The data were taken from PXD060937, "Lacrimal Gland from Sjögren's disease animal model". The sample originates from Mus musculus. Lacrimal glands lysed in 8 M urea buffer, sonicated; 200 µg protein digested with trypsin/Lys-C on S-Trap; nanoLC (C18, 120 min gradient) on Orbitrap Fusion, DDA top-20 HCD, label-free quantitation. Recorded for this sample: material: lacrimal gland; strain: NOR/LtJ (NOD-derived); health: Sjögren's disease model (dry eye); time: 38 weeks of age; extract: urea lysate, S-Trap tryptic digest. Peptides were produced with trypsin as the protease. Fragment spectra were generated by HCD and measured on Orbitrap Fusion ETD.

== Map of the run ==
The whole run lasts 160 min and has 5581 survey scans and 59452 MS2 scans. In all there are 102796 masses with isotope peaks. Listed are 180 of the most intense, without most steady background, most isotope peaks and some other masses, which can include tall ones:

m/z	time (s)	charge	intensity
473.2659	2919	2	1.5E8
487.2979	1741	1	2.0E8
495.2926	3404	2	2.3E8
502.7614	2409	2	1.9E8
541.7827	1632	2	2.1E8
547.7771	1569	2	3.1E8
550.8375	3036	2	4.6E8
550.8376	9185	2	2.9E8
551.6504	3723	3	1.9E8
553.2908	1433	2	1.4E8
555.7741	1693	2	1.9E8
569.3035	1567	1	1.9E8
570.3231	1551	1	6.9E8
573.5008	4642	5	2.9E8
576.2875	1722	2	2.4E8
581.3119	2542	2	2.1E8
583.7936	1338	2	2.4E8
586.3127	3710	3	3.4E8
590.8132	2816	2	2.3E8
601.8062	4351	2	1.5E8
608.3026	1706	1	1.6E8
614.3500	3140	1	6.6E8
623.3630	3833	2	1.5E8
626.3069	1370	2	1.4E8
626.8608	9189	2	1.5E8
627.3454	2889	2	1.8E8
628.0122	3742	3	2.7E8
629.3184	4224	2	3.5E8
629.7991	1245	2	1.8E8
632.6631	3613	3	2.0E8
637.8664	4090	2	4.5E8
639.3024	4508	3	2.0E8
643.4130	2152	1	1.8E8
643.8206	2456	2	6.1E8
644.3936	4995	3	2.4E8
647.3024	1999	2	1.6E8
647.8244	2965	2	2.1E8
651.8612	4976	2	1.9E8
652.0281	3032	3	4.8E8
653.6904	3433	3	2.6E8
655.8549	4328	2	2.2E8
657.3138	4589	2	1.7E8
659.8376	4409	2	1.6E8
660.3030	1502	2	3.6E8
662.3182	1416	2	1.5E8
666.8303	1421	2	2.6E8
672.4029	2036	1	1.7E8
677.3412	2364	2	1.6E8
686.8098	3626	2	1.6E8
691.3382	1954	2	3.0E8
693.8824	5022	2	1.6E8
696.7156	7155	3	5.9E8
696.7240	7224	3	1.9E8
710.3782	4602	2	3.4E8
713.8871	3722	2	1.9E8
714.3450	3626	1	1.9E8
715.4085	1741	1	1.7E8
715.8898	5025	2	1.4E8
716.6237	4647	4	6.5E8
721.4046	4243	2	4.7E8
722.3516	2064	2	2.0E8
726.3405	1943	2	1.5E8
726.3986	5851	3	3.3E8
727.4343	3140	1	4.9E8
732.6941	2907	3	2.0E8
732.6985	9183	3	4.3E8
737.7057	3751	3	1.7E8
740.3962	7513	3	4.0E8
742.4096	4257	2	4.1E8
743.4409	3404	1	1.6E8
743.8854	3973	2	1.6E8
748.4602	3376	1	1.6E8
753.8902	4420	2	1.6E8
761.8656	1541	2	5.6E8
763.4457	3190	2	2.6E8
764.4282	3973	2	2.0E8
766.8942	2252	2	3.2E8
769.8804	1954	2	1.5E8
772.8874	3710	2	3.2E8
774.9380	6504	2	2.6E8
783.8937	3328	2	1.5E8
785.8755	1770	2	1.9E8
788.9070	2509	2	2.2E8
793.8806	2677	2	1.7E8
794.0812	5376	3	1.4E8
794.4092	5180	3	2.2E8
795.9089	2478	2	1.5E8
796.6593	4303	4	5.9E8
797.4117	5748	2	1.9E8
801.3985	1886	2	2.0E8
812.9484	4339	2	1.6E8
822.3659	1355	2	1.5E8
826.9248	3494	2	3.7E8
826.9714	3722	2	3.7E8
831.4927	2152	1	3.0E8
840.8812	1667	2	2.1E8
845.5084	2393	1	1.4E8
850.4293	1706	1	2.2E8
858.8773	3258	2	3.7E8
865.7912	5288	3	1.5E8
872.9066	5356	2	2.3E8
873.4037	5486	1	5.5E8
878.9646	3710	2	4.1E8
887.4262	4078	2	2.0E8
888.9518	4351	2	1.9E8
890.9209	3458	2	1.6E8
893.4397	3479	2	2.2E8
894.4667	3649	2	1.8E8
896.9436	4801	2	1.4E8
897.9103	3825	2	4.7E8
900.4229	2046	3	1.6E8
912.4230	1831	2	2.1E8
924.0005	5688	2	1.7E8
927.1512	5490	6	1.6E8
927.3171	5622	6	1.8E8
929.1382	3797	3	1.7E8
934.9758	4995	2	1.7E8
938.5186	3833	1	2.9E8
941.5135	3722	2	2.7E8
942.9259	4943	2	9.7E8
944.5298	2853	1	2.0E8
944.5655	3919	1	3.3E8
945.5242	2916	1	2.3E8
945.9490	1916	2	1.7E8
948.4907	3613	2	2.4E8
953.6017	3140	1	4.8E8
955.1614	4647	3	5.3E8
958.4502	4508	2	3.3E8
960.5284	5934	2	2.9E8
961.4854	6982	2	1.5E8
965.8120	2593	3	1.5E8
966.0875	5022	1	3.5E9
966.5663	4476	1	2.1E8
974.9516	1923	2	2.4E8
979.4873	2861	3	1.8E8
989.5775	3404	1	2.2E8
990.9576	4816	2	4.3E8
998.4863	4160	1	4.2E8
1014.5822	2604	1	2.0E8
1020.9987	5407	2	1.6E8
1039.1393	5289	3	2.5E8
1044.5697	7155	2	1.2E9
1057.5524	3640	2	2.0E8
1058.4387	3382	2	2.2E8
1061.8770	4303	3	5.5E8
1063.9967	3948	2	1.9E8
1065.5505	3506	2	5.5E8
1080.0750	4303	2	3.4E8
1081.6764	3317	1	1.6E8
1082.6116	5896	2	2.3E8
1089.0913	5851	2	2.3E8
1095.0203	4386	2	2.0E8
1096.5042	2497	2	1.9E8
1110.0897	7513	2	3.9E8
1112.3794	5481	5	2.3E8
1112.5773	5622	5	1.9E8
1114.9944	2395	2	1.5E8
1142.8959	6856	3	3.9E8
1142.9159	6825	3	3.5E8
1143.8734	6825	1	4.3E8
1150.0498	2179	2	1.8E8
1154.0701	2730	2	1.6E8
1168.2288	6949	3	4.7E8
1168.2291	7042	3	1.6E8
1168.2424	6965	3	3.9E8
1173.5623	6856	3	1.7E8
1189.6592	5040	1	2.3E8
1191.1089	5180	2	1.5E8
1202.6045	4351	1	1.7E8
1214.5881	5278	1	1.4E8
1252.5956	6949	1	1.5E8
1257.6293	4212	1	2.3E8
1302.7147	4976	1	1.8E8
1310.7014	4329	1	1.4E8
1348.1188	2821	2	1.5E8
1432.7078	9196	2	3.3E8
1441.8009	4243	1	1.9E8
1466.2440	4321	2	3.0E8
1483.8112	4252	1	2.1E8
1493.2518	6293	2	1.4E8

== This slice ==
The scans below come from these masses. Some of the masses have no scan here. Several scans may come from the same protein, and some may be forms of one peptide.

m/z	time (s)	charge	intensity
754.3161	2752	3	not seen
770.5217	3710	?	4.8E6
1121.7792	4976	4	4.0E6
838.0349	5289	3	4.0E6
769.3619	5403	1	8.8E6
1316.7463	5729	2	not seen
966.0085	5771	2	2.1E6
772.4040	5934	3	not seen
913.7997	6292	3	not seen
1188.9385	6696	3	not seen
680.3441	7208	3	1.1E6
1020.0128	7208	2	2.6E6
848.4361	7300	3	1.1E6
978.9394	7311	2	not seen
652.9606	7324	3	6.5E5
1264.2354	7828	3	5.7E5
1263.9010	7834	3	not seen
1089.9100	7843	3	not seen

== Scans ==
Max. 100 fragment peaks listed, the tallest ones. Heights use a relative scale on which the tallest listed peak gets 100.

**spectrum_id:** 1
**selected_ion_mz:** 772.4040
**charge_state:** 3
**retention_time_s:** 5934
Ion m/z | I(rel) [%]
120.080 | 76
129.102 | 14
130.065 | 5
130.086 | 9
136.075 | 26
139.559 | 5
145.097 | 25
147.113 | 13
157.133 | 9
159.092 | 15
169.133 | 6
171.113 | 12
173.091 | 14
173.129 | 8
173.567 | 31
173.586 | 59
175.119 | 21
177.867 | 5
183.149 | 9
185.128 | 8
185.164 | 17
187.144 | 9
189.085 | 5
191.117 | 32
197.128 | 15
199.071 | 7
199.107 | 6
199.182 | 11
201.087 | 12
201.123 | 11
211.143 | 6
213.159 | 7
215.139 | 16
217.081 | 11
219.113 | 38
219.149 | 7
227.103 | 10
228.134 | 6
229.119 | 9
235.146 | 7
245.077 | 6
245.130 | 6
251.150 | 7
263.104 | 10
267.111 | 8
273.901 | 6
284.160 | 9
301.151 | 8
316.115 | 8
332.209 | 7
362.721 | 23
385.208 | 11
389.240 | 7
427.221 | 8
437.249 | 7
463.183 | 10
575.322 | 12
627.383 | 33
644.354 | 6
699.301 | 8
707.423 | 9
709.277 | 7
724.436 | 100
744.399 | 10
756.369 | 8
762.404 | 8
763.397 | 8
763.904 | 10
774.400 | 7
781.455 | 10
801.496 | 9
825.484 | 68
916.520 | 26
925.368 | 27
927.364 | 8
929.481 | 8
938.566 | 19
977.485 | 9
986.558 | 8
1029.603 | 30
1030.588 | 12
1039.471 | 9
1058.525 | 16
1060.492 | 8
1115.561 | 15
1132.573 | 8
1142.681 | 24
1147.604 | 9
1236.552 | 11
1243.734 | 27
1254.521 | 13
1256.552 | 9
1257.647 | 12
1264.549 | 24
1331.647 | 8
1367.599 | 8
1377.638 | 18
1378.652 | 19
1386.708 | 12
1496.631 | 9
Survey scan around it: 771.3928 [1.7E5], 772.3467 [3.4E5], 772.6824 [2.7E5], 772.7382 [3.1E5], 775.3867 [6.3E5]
Fragment matches: {"175.12": "y1 +R", "627.38": "y5", "724.44": "y6 +P", "362.72": "y6^2", "825.48": "y7 +T", "938.57": "y8 +I", "1386.71": "y12", "219.11": "b2 +AF", "929.48": "b8", "1058.53": "b9 +E", "1115.56": "b10 +G", "1264.55": "b11 +C(+45.99)", "1377.64": "b12 +L", "191.12": "a2", "1236.55": "a11", "120.08": "F immonium", "1378.65": "b12 isotope"}
Potential peptides:
* AFVFDVLHEGC(+45.99)LITPPELLR: 99%
From: Peroxisomal carnitine O-octanoyltransferase (Crot, Q9DC50)

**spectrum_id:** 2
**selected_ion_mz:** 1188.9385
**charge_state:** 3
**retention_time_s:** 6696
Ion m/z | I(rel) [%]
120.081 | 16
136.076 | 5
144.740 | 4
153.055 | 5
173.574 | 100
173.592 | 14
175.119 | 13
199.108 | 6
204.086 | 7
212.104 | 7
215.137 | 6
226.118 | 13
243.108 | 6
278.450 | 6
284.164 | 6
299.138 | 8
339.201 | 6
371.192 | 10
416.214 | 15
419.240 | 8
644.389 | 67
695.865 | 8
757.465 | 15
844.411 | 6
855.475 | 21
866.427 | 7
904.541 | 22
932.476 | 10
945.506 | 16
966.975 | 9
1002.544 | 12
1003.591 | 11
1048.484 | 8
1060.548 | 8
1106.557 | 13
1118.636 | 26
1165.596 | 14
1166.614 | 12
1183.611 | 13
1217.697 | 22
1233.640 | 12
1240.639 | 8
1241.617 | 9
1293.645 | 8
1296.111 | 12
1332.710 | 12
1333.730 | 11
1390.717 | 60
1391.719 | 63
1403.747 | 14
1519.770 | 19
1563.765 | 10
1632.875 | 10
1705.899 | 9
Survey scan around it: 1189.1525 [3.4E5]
Fragment matches: {"175.12": "y1 +R", "855.48": "y7", "1002.54": "y8 +F", "1165.60": "y9 +Y", "1293.65": "y10 +Q", "1390.72": "y11 +P", "695.87": "y11^2", "1519.77": "y12 +E", "371.19": "b4", "1106.56": "b10", "1332.71": "b12 +LL", "1403.75": "b13 +A", "966.98": "b18^2", "419.24": "y7-H2O^2", "120.08": "F immonium", "136.08": "Y immonium", "1391.72": "y11 isotope"}
Potential peptides:
* LDAAIENIEHLLASENQAIEPQYFGLSYLFR: 90%
From: Leucine-rich PPR motif-containing protein, mitochondrial (Lrpprc, Q6PB66)

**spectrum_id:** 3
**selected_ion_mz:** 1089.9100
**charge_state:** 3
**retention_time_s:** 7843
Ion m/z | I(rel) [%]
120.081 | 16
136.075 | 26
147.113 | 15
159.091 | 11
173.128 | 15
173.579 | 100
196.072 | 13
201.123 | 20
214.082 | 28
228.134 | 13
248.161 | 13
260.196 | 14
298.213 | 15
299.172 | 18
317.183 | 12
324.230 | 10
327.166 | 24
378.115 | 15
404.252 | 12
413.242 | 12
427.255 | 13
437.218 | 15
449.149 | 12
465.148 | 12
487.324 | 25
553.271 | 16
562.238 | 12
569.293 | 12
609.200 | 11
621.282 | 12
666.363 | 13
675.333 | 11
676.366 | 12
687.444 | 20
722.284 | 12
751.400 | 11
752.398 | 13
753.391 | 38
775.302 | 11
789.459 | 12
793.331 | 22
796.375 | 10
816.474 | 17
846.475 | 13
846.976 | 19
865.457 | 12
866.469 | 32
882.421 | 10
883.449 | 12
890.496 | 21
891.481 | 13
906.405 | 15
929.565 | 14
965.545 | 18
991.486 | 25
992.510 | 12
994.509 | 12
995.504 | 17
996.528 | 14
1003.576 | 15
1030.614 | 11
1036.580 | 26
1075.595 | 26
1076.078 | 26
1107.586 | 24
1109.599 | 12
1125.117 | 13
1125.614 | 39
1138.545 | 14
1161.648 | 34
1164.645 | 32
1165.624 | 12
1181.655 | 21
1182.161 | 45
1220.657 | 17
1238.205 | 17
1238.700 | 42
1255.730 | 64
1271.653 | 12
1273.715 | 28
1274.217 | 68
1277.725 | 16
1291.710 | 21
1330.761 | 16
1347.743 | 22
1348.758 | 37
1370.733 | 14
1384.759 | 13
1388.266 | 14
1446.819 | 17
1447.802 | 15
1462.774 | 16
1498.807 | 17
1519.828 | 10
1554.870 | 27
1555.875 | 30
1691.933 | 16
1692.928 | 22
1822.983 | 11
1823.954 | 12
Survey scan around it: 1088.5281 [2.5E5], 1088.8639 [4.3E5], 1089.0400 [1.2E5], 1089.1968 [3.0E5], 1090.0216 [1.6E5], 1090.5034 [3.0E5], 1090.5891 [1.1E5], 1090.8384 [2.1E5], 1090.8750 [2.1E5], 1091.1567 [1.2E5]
Fragment matches: {"147.11": "y1 +K", "260.20": "y2 +L", "487.32": "y4 +NI", "687.44": "y6 +SI", "816.47": "y7 +E", "929.57": "y8 +I", "1030.61": "y9 +T", "1255.73": "y11 +PQ", "1384.76": "y12 +E", "1554.87": "y14 +GL", "1691.93": "y15 +H", "846.48": "y15^2", "1822.98": "y16 +M", "1075.60": "y19^2 +VDI", "1125.12": "y20^2 +V", "1181.66": "y21^2 +L", "1238.21": "y22^2 +I", "1273.72": "y23^2 +A", "609.20": "b6", "722.28": "b7 +I", "793.33": "b8 +A", "906.41": "b9 +I", "1238.70": "y11-NH3", "214.08": "b3-H2O", "327.17": "b4-H2O", "775.30": "b8-H2O", "298.21": "internal IAI", "378.12": "internal LC(+45.99)D", "413.24": "internal DIAI", "427.26": "internal LVVD", "449.15": "internal C(+45.99)DIA", "465.15": "internal SLC(+45.99)D", "569.29": "internal PQTIE", "846.98": "y15^2 isotope", "1182.16": "y21^2 isotope", "1274.22": "y23^2 isotope", "1555.88": "y14 isotope", "1692.93": "y15 isotope"}
Potential peptides:
* GSSLC(+45.99)DIAILVVDIMHGLEPQTIESINILK: 99%
From: Eukaryotic translation initiation factor 5B (Eif5b, Q05D44)

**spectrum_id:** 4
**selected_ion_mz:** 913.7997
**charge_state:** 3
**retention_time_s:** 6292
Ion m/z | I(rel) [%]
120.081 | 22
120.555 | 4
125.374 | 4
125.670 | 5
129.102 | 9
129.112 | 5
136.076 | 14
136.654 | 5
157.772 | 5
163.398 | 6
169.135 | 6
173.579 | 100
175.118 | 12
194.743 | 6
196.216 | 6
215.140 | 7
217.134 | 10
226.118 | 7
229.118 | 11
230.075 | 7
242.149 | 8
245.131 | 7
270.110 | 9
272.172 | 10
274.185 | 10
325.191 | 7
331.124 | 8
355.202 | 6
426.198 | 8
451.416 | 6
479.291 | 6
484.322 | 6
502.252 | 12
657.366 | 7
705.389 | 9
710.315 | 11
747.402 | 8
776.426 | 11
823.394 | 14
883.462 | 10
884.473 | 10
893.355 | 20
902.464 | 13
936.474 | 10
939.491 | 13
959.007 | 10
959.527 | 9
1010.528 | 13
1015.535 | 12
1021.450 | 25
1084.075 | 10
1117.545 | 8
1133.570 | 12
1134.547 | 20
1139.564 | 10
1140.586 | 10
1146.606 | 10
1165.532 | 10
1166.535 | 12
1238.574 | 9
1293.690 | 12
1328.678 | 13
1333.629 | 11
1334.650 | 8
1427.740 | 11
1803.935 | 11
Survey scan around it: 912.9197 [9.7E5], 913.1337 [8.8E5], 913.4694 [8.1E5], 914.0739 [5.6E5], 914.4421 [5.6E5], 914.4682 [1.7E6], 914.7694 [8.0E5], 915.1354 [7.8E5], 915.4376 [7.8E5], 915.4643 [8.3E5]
Fragment matches: {"175.12": "y1 +R", "274.19": "y2 +V", "893.36": "y7", "1021.45": "y8 +K", "1134.55": "y9 +L", "1333.63": "y11 +AQ", "1803.94": "y15", "902.46": "y15^2", "959.01": "y16^2 +L", "1015.54": "y17^2 +L", "1084.08": "y18^2 +H", "230.08": "b2 +DN", "331.12": "b3 +T", "710.32": "b6 +IEH", "823.39": "b7 +L", "936.47": "b8 +L", "1146.61": "b10 +PL", "1293.69": "b11 +F", "426.20": "b4-H2O", "120.08": "F immonium"}
Potential peptides:
* DNTIEHLLPLFLAQLKDEC(+45.99)PEVR: 99%
From: Serine/threonine-protein phosphatase 2A 65 kDa regulatory subunit A alpha isoform (Ppp2r1a, Q76MZ3)

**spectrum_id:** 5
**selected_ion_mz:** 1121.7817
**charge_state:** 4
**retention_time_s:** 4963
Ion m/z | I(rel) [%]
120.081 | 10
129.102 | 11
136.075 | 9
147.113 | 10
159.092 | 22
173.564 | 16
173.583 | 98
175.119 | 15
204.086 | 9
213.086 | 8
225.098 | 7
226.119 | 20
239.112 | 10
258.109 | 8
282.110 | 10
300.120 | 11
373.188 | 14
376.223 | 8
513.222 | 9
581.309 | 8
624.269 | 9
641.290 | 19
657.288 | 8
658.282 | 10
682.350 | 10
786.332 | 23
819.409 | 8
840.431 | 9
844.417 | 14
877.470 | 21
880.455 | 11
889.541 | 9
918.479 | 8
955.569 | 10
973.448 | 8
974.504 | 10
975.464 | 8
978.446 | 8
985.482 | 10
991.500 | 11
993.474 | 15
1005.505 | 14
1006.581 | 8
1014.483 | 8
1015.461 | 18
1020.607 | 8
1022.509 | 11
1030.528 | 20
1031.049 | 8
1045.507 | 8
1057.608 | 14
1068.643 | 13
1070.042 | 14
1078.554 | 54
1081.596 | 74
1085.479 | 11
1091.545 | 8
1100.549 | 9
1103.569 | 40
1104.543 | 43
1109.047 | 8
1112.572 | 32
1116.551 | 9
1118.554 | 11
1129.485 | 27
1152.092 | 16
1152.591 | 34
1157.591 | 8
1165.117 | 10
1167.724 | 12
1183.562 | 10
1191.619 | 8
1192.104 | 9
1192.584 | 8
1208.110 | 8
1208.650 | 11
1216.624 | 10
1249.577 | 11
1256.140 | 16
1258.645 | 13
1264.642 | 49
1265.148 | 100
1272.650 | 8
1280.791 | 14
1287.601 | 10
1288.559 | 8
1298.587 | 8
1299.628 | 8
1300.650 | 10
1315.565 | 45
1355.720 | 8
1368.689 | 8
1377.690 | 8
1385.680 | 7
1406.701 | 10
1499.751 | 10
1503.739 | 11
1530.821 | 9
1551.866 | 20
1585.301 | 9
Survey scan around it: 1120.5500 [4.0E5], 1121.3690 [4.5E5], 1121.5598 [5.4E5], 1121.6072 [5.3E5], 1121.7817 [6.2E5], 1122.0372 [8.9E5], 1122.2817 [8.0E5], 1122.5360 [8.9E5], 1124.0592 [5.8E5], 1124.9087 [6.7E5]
Fragment matches: {"147.11": "y1 +K", "581.31": "y4 +TWF", "682.35": "y5 +T", "819.41": "y6 +H", "1078.55": "y18^2", "1152.09": "y19^2 +F", "1264.64": "y21^2 +PQ", "1385.68": "y23^2 +NQ", "225.10": "b2 +HS", "657.29": "b6", "786.33": "b7 +E", "1129.49": "b10 +TQN", "1315.57": "b11 +W", "658.28": "b11^2", "129.10": "y1-H2O", "1070.04": "y18-NH3^2", "1256.14": "y21-NH3^2", "1288.56": "b23-NH3^2", "282.11": "internal PDS-H2O", "300.12": "internal PDS", "373.19": "internal PQF", "641.29": "internal PDSVNQ", "120.08": "F immonium", "136.08": "Y immonium", "159.09": "W immonium", "1152.59": "y19^2 isotope", "1265.15": "y21^2 isotope"}
Potential peptides:
* HSGLC(+45.99)LETQNWPDSVNQPQFPPALLRPGEEYNHTTWFK with an M+1 precursor: 90%
From: Galactose mutarotase (Galm, Q8K157)

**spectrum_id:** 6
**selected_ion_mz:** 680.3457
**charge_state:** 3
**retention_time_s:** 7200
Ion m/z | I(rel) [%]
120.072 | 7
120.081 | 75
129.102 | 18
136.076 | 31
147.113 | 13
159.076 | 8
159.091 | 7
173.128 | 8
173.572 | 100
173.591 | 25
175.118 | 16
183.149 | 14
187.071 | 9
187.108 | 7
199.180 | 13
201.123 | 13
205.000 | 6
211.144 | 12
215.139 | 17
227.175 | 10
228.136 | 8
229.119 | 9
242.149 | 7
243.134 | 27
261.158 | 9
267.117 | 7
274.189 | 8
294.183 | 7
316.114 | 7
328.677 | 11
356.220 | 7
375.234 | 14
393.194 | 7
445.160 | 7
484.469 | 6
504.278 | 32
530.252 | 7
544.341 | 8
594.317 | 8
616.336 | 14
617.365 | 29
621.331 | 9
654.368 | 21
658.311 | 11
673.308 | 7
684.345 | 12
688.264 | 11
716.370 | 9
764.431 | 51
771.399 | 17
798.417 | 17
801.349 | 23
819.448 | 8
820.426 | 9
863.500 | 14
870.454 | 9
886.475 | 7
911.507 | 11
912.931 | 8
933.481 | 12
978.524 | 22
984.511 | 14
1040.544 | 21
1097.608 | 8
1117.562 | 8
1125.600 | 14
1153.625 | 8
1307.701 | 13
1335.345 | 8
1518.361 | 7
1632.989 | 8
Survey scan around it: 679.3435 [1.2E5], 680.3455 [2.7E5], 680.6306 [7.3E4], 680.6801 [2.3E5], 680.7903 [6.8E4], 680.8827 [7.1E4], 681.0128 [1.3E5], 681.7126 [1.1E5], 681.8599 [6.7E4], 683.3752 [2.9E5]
Fragment matches: {"175.12": "y1 +R", "274.19": "y2 +V", "375.23": "y3 +T", "504.28": "y4 +E", "617.37": "y5 +L", "764.43": "y6 +F", "863.50": "y7 +V", "978.52": "y8 +D", "1125.60": "y9 +F", "984.51": "y17^2", "688.26": "b7", "801.35": "b8 +L", "356.22": "internal ELL", "120.08": "F immonium"}
Potential peptides:
* AGPSDMELLFDVFLETVR: 99%
From: Multifunctional protein CAD (Cad, B2RQC6)

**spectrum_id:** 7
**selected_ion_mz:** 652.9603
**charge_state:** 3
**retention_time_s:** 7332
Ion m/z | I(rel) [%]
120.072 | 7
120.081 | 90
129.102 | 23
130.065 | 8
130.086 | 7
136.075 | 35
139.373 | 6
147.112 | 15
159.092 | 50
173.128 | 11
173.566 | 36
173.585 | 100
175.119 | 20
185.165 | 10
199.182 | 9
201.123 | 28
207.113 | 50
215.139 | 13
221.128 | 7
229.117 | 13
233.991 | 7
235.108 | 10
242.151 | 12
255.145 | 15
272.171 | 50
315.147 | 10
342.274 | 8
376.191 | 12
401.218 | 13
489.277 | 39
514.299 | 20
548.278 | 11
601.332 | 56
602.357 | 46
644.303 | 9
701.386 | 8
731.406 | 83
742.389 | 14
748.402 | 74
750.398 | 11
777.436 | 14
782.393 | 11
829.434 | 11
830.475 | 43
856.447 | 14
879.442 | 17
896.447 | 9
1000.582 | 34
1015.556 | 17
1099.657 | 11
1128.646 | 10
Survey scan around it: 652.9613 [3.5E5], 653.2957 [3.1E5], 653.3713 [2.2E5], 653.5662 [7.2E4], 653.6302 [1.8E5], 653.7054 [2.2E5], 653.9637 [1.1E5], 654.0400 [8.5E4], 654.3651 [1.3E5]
Fragment matches: {"175.12": "y1 +R", "272.17": "y2 +P", "401.22": "y3 +E", "514.30": "y4 +L", "601.33": "y5 +S", "748.40": "y6 +F", "879.44": "y7 +M", "229.12": "b2 +DL", "644.30": "b5 +WQT", "255.15": "y2-NH3", "201.12": "a2", "120.08": "F immonium", "159.09": "W immonium"}
Potential peptides:
* DLWQTC(+45.99)GDLMFSLEPR: 99%
From: Dipeptidyl peptidase 3 (Dpp3, Q99KK7)

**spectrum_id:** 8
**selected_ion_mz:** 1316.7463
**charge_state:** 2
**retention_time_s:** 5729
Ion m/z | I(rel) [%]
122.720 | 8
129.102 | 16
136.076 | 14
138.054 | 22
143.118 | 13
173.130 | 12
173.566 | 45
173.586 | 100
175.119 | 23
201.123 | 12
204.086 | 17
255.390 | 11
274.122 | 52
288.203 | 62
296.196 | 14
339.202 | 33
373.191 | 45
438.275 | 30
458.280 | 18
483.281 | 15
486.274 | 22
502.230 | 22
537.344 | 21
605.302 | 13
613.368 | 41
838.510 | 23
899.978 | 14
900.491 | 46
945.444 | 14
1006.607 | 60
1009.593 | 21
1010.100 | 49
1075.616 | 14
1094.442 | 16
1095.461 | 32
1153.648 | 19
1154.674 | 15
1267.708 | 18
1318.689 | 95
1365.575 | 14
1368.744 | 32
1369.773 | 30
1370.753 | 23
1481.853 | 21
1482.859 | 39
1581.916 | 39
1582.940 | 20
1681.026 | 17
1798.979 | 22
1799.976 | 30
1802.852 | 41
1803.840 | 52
Fragment matches: {"175.12": "y1 +R", "288.20": "y2 +I", "613.37": "y5 +PLD", "838.51": "y7 +PK", "1006.61": "y9 +PA", "1267.71": "y11 +NF", "1481.85": "y13 +IT", "1009.59": "y18^2", "274.12": "b3 +AMA", "373.19": "b4 +V", "486.27": "b5 +L", "458.28": "a5", "339.20": "internal PLQ", "438.28": "internal PLQV", "537.34": "internal PLQVV", "1010.10": "y18^2 isotope"}
Potential peptides:
* AMAVLEPLQVVITNFPAPKPLDIR: 99%
From: Glutamine--tRNA ligase (Qars1, Q8BML9)

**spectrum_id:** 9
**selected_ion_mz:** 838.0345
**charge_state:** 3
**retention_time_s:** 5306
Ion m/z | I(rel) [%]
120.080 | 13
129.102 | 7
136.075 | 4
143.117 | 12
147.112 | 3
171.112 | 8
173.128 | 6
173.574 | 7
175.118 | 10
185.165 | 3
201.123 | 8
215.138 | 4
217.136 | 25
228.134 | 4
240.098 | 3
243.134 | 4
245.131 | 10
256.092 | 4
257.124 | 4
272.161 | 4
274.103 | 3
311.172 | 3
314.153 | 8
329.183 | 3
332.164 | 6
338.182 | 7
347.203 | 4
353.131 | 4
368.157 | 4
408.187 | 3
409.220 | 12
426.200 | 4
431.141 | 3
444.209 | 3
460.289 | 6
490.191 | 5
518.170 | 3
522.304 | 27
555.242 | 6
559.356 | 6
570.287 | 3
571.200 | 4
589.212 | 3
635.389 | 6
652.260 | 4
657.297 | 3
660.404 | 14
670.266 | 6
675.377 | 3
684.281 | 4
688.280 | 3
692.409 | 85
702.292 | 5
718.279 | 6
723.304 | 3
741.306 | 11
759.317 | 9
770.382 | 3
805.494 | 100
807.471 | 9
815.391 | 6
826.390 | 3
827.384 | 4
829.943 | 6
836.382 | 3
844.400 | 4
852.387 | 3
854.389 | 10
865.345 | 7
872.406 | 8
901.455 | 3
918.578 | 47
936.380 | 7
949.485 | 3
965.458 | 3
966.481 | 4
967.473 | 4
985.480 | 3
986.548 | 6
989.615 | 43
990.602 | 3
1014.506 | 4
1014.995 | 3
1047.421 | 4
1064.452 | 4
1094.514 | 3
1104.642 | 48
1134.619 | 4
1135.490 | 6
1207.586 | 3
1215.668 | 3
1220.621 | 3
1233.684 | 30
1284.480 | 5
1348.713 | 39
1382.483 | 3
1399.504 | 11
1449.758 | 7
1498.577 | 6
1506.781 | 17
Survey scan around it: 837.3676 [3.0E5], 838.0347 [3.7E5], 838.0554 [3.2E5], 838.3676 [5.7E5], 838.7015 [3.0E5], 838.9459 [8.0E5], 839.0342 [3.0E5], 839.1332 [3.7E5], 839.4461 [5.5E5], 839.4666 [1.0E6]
Fragment matches: {"147.11": "y1 +K", "353.13": "y3 +GC(+45.99)", "490.19": "y4 +H", "718.28": "y6 +NN", "865.35": "y7 +F", "936.38": "y8 +A", "1064.45": "y9 +Q", "1135.49": "y10 +A", "1284.48": "y11 +C(+45.99)", "1399.50": "y12 +D", "1498.58": "y13 +V", "245.13": "b2 +ML", "332.16": "b3 +S", "901.46": "b8", "129.10": "y1-H2O", "1047.42": "y9-NH3", "1382.48": "y12-NH3", "314.15": "b3-H2O", "217.14": "a2", "120.08": "F immonium"}
Potential peptides:
* MLSLAEQQLVDC(+45.99)AQAFNNHGC(+45.99)K: 90%
From: Pro-cathepsin H (Ctsh, P49935)
Likely co-fragmented peptide: GLGTDEDAIIGILAYR (2+, m/z 838.95): b2 171.11, y1 175.12, b3 228.13, b4 329.18, y2 338.18, y3 409.22, b5 444.21, y4 522.30, y5 635.39, b7 688.28, y6 692.41, b8 759.32, y7 805.49, b9 872.41, y8 918.58, b10 985.48, y9 989.62, y10 1104.64, y11 1233.68, y12 1348.71, y13 1449.76, y14 1506.78

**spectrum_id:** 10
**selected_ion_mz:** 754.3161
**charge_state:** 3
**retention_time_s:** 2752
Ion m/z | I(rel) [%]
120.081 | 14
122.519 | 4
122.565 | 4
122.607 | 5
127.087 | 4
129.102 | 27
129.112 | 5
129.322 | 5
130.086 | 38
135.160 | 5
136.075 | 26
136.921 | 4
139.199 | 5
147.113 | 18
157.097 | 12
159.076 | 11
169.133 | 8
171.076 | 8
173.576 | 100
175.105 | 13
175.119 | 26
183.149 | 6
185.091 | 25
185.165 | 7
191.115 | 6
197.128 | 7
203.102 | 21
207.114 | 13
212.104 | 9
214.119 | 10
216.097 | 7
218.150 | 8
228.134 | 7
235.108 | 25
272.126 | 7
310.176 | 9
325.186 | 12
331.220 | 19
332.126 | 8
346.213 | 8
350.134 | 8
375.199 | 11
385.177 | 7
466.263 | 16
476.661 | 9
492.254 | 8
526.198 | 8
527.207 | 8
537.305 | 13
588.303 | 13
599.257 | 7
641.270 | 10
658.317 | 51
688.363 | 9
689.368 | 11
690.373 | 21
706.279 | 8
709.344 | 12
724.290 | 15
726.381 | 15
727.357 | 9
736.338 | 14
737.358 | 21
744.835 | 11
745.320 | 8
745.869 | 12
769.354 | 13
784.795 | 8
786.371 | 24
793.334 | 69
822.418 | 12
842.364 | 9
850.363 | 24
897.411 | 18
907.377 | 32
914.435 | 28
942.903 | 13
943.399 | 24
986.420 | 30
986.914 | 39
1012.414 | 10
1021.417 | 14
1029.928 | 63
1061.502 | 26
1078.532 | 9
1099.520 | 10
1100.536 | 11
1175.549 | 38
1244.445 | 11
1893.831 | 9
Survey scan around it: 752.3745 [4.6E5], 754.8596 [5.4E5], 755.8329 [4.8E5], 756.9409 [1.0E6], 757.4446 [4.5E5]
Fragment matches: {"175.12": "y1 +R", "331.22": "y2 +R", "724.29": "y5 +EC(+45.99)D", "793.33": "y12^2", "850.36": "y13^2 +N", "907.38": "y14^2 +N", "942.90": "y15^2 +A", "986.42": "y16^2 +S", "1029.93": "y17^2 +S", "203.10": "b2 +TT", "706.28": "y5-H2O", "1244.45": "y9-NH3", "1021.42": "y17-NH3^2", "185.09": "b2-H2O", "272.13": "b3-H2O", "175.11": "a2", "325.19": "internal PNL", "136.08": "Y immonium", "943.40": "y15^2 isotope", "986.91": "y16^2 isotope"}
Potential peptides:
* TTSSANNPNLMYQDEC(+45.99)DRR: 99%
From: Probable ATP-dependent RNA helicase DDX17 (Ddx17, Q501J6)

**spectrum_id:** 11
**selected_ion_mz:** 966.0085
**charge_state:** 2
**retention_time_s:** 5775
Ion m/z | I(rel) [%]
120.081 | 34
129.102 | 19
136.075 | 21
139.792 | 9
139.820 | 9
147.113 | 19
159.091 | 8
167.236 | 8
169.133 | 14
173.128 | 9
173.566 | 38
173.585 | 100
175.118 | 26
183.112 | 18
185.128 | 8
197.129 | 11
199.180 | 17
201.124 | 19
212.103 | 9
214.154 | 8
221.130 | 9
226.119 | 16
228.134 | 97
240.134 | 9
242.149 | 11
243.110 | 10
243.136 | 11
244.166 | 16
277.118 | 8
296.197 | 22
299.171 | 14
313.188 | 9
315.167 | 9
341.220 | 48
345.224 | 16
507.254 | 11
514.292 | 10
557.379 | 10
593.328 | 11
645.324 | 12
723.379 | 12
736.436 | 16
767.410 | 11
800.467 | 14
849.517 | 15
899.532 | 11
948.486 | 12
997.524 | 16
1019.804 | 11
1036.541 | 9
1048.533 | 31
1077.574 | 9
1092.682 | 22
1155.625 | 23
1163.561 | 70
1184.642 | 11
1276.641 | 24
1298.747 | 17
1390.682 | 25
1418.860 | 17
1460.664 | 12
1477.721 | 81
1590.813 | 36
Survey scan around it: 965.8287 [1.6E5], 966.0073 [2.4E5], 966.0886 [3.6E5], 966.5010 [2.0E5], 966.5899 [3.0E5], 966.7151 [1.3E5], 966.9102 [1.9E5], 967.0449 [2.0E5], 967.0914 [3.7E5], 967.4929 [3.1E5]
Fragment matches: {"175.12": "y1 +R", "345.22": "y3 +GI", "557.38": "y5 +VI", "800.47": "y7 +NE", "899.53": "y8 +V", "1048.53": "y9 +C(+45.99)", "1163.56": "y10 +D", "1276.64": "y11 +L", "1390.68": "y12 +N", "1477.72": "y13 +S", "1590.81": "y14 +I", "228.13": "b2 +LN", "341.22": "b3 +I", "315.17": "internal ISN"}
Potential peptides:
* LNIISNLDC(+45.99)VNEVIGIR: 99%
From: Serine/threonine-protein phosphatase 2A 65 kDa regulatory subunit A alpha isoform (Ppp2r1a, Q76MZ3) (or a close relative)

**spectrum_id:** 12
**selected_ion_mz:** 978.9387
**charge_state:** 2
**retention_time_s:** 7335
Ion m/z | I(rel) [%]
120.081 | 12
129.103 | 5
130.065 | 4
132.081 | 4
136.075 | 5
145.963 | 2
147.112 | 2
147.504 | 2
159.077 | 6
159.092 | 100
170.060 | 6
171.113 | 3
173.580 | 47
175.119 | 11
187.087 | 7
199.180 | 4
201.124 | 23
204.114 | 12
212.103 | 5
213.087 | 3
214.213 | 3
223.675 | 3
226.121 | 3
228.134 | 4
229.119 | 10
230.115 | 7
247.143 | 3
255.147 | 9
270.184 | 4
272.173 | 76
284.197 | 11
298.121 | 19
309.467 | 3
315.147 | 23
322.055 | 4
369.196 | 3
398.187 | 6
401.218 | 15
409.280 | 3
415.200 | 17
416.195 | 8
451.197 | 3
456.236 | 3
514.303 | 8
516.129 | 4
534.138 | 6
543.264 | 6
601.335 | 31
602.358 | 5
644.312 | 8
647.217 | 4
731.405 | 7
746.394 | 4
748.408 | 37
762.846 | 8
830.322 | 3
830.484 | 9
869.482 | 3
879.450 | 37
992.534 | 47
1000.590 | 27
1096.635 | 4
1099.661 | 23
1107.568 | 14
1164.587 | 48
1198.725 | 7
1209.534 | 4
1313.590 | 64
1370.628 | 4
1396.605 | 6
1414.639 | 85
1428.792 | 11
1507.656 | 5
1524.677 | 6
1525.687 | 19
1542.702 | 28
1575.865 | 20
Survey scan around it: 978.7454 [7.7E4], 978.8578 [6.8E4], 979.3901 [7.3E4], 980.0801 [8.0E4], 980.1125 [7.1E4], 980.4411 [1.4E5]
Same neutral mass as scan 7, in a different charge state and at about the same time. Shared peaks include scan 7's b5, y1, y2, y3, y4, y5, y6 and y7.
Fragment matches: {"175.12": "y1 +R", "272.17": "y2 +P", "401.22": "y3 +E", "514.30": "y4 +L", "601.34": "y5 +S", "748.41": "y6 +F", "879.45": "y7 +M", "992.53": "y8 +L", "1107.57": "y9 +D", "1164.59": "y10 +G", "1313.59": "y11 +C(+45.99)", "1414.64": "y12 +T", "1542.70": "y13 +Q", "229.12": "b2 +DL", "415.20": "b3 +W", "543.26": "b4 +Q", "644.31": "b5 +T", "255.15": "y2-NH3", "1396.61": "y12-H2O", "1524.68": "y13-H2O", "1525.69": "y13-NH3", "762.85": "y13-H2O^2", "201.12": "a2", "212.10": "internal QT-H2O", "230.12": "internal QT", "315.15": "internal WQ", "322.06": "internal C(+45.99)GD", "398.19": "internal WQT-H2O", "416.20": "internal WQT", "120.08": "F immonium", "159.09": "W immonium"}
Potential peptides:
* DLWQTC(+45.99)GDLMFSLEPR: 99%
From: Dipeptidyl peptidase 3 (Dpp3, Q99KK7)

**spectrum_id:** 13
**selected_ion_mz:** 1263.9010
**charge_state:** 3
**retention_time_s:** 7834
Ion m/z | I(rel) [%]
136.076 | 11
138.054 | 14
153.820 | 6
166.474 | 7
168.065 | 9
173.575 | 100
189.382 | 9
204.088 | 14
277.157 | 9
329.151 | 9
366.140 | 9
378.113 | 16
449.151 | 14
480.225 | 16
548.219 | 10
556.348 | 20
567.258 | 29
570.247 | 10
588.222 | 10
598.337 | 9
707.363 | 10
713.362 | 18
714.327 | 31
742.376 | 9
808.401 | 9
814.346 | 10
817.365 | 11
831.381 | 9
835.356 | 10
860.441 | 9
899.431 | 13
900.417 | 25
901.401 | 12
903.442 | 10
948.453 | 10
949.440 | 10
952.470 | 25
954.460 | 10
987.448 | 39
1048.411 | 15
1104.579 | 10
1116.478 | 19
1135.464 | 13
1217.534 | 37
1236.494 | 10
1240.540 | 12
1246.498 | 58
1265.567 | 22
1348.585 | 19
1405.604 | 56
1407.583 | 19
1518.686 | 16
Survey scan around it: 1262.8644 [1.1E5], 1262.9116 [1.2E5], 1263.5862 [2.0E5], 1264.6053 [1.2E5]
Fragment matches: {"480.23": "y4", "567.26": "y5 +S", "714.33": "y6 +F", "900.42": "y7 +W", "987.45": "y8 +S", "1116.48": "y9 +E", "1217.53": "y10 +T", "1348.59": "y11 +M", "1405.60": "y12 +G", "1518.69": "y13 +L", "378.11": "b3 +C(+45.99)LD", "449.15": "b4 +A", "548.22": "b5 +V", "835.36": "b8 +SSL", "948.45": "b9 +L", "817.37": "b8-H2O", "277.16": "internal LY", "136.08": "Y immonium"}
Potential peptides:
* C(+45.99)LDAVSSLLYLSPEQQTDDFLGMTESWFSSMSR: 90%
From: 26S proteasome non-ATPase regulatory subunit 5 (Psmd5, Q8BJY1)

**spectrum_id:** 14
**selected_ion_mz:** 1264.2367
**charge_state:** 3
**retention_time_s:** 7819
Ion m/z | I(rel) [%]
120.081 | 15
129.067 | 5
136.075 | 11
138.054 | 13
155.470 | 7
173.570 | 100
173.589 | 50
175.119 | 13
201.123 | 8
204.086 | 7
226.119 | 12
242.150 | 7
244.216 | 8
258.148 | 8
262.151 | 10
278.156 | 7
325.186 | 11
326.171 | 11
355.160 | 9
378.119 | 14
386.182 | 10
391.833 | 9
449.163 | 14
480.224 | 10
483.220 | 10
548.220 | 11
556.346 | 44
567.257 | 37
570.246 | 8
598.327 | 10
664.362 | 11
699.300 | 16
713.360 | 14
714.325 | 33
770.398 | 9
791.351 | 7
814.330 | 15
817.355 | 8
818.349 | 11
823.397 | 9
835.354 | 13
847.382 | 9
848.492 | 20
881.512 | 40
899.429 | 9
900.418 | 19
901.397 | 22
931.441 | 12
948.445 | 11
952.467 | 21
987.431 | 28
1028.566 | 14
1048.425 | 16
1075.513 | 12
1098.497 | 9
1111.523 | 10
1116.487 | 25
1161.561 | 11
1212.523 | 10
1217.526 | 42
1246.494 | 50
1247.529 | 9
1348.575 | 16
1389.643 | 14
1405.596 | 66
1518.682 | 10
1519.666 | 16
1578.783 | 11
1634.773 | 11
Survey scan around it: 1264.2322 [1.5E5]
Fragment matches: {"175.12": "y1 +R", "262.15": "y2 +S", "480.22": "y4 +SM", "567.26": "y5 +S", "714.33": "y6 +F", "900.42": "y7 +W", "987.43": "y8 +S", "1116.49": "y9 +E", "1217.53": "y10 +T", "1348.58": "y11 +M", "1405.60": "y12 +G", "1518.68": "y13 +L", "378.12": "b3 +C(+45.99)LD", "548.22": "b5 +AV", "835.35": "b8 +SSL", "948.45": "b9 +L", "1111.52": "b10 +Y", "817.36": "b8-H2O", "258.15": "internal AVS", "355.16": "internal PEQ", "483.22": "internal PEQQ", "699.30": "internal PEQQTD", "120.08": "F immonium", "136.08": "Y immonium"}
Potential peptides:
* C(+45.99)LDAVSSLLYLSPEQQTDDFLGMTESWFSSMSR with an M+1 precursor: 98%
From: 26S proteasome non-ATPase regulatory subunit 5 (Psmd5, Q8BJY1)

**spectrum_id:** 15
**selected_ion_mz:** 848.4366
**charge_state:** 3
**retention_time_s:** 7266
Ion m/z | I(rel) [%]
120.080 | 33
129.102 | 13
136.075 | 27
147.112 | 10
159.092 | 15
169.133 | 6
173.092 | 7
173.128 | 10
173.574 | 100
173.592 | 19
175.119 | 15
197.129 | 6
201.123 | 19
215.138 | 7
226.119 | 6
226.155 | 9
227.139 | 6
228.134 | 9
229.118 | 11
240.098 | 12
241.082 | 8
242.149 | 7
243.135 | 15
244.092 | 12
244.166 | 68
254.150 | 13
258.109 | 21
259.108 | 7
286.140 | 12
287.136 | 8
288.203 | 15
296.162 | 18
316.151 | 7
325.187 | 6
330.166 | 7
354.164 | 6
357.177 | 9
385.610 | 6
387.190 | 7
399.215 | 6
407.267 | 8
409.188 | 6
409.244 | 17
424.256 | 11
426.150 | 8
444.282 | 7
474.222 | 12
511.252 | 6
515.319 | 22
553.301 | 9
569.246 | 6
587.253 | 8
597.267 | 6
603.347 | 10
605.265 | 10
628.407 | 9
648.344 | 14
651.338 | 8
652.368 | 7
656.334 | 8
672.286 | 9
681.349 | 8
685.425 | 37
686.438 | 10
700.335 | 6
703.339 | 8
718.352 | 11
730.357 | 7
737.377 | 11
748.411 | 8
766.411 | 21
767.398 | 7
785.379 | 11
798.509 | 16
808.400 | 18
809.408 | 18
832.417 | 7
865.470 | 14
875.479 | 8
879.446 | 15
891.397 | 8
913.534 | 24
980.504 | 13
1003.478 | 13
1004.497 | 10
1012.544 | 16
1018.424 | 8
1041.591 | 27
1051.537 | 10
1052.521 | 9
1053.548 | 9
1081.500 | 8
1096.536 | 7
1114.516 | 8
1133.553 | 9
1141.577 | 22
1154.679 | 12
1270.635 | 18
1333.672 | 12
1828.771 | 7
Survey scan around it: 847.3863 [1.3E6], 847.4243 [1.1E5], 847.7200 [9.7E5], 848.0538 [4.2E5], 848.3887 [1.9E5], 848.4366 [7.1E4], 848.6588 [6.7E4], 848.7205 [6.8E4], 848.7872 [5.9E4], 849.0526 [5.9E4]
Fragment matches: {"147.11": "y1 +K", "244.17": "y2 +P", "444.28": "y4 +TV", "515.32": "y5 +A", "628.41": "y6 +I", "685.43": "y7 +G", "798.51": "y8 +L", "913.53": "y9 +D", "1041.59": "y10 +Q", "1154.68": "y11 +L", "387.19": "b4", "474.22": "b5 +S", "605.27": "b6 +M", "718.35": "b7 +L", "1003.48": "b10 +GDL", "129.10": "y1-H2O", "226.16": "y2-H2O", "227.14": "y2-NH3", "254.15": "b3-H2O", "587.25": "b6-H2O", "700.34": "b7-H2O", "1114.52": "b11-H2O", "242.15": "internal GIA", "286.14": "internal LGD", "316.15": "internal SLD", "357.18": "internal LQD"}
Potential peptides:
* ASLDSMLGDLEQELQDLGIATVPK: 99%
From: Leupaxin (Lpxn, Q99N69)
Likely co-fragmented peptide: GGEEPLPEGLFWLLVTGQMPTEEQVSWLSR (4+, m/z 847.18): y1 175.12, b3 244.09, y5 648.34, y7 875.48, y9 1133.55

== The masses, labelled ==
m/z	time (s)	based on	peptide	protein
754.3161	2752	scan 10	TTSSANNPNLMYQDEC(+45.99)DRR	Ddx17
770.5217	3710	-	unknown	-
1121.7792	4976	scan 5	HSGLC(+45.99)LETQNWPDSVNQPQFPPALLRPGEEYNHTTWFK with an M+1 precursor	Galm
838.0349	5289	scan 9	MLSLAEQQLVDC(+45.99)AQAFNNHGC(+45.99)K	Ctsh
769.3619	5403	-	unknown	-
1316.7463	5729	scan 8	AMAVLEPLQVVITNFPAPKPLDIR	Qars1
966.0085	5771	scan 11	LNIISNLDC(+45.99)VNEVIGIR	Ppp2r1a (or a close relative)
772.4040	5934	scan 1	AFVFDVLHEGC(+45.99)LITPPELLR	Crot
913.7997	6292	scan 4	DNTIEHLLPLFLAQLKDEC(+45.99)PEVR	Ppp2r1a
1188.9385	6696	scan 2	LDAAIENIEHLLASENQAIEPQYFGLSYLFR	Lrpprc
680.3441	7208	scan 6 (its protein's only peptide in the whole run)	AGPSDMELLFDVFLETVR	Cad (rests on one peptide)
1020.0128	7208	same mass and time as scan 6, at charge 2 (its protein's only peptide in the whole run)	AGPSDMELLFDVFLETVR	Cad (rests on one peptide)
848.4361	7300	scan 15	ASLDSMLGDLEQELQDLGIATVPK	Lpxn
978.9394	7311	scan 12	DLWQTC(+45.99)GDLMFSLEPR	Dpp3
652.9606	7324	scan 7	DLWQTC(+45.99)GDLMFSLEPR	Dpp3
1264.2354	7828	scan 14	C(+45.99)LDAVSSLLYLSPEQQTDDFLGMTESWFSSMSR with an M+1 precursor	Psmd5
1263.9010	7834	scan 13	C(+45.99)LDAVSSLLYLSPEQQTDDFLGMTESWFSSMSR	Psmd5
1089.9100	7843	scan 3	GSSLC(+45.99)DIAILVVDIMHGLEPQTIESINILK	Eif5b

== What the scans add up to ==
- Scans 4 and 11: 2 peptides of Serine/threonine-protein phosphatase 2A 65 kDa regulatory subunit A alpha isoform (Ppp2r1a, Q76MZ3). These scans cover residues 359-398 of its 589 residues. 1 of the peptides could also come from a close relative.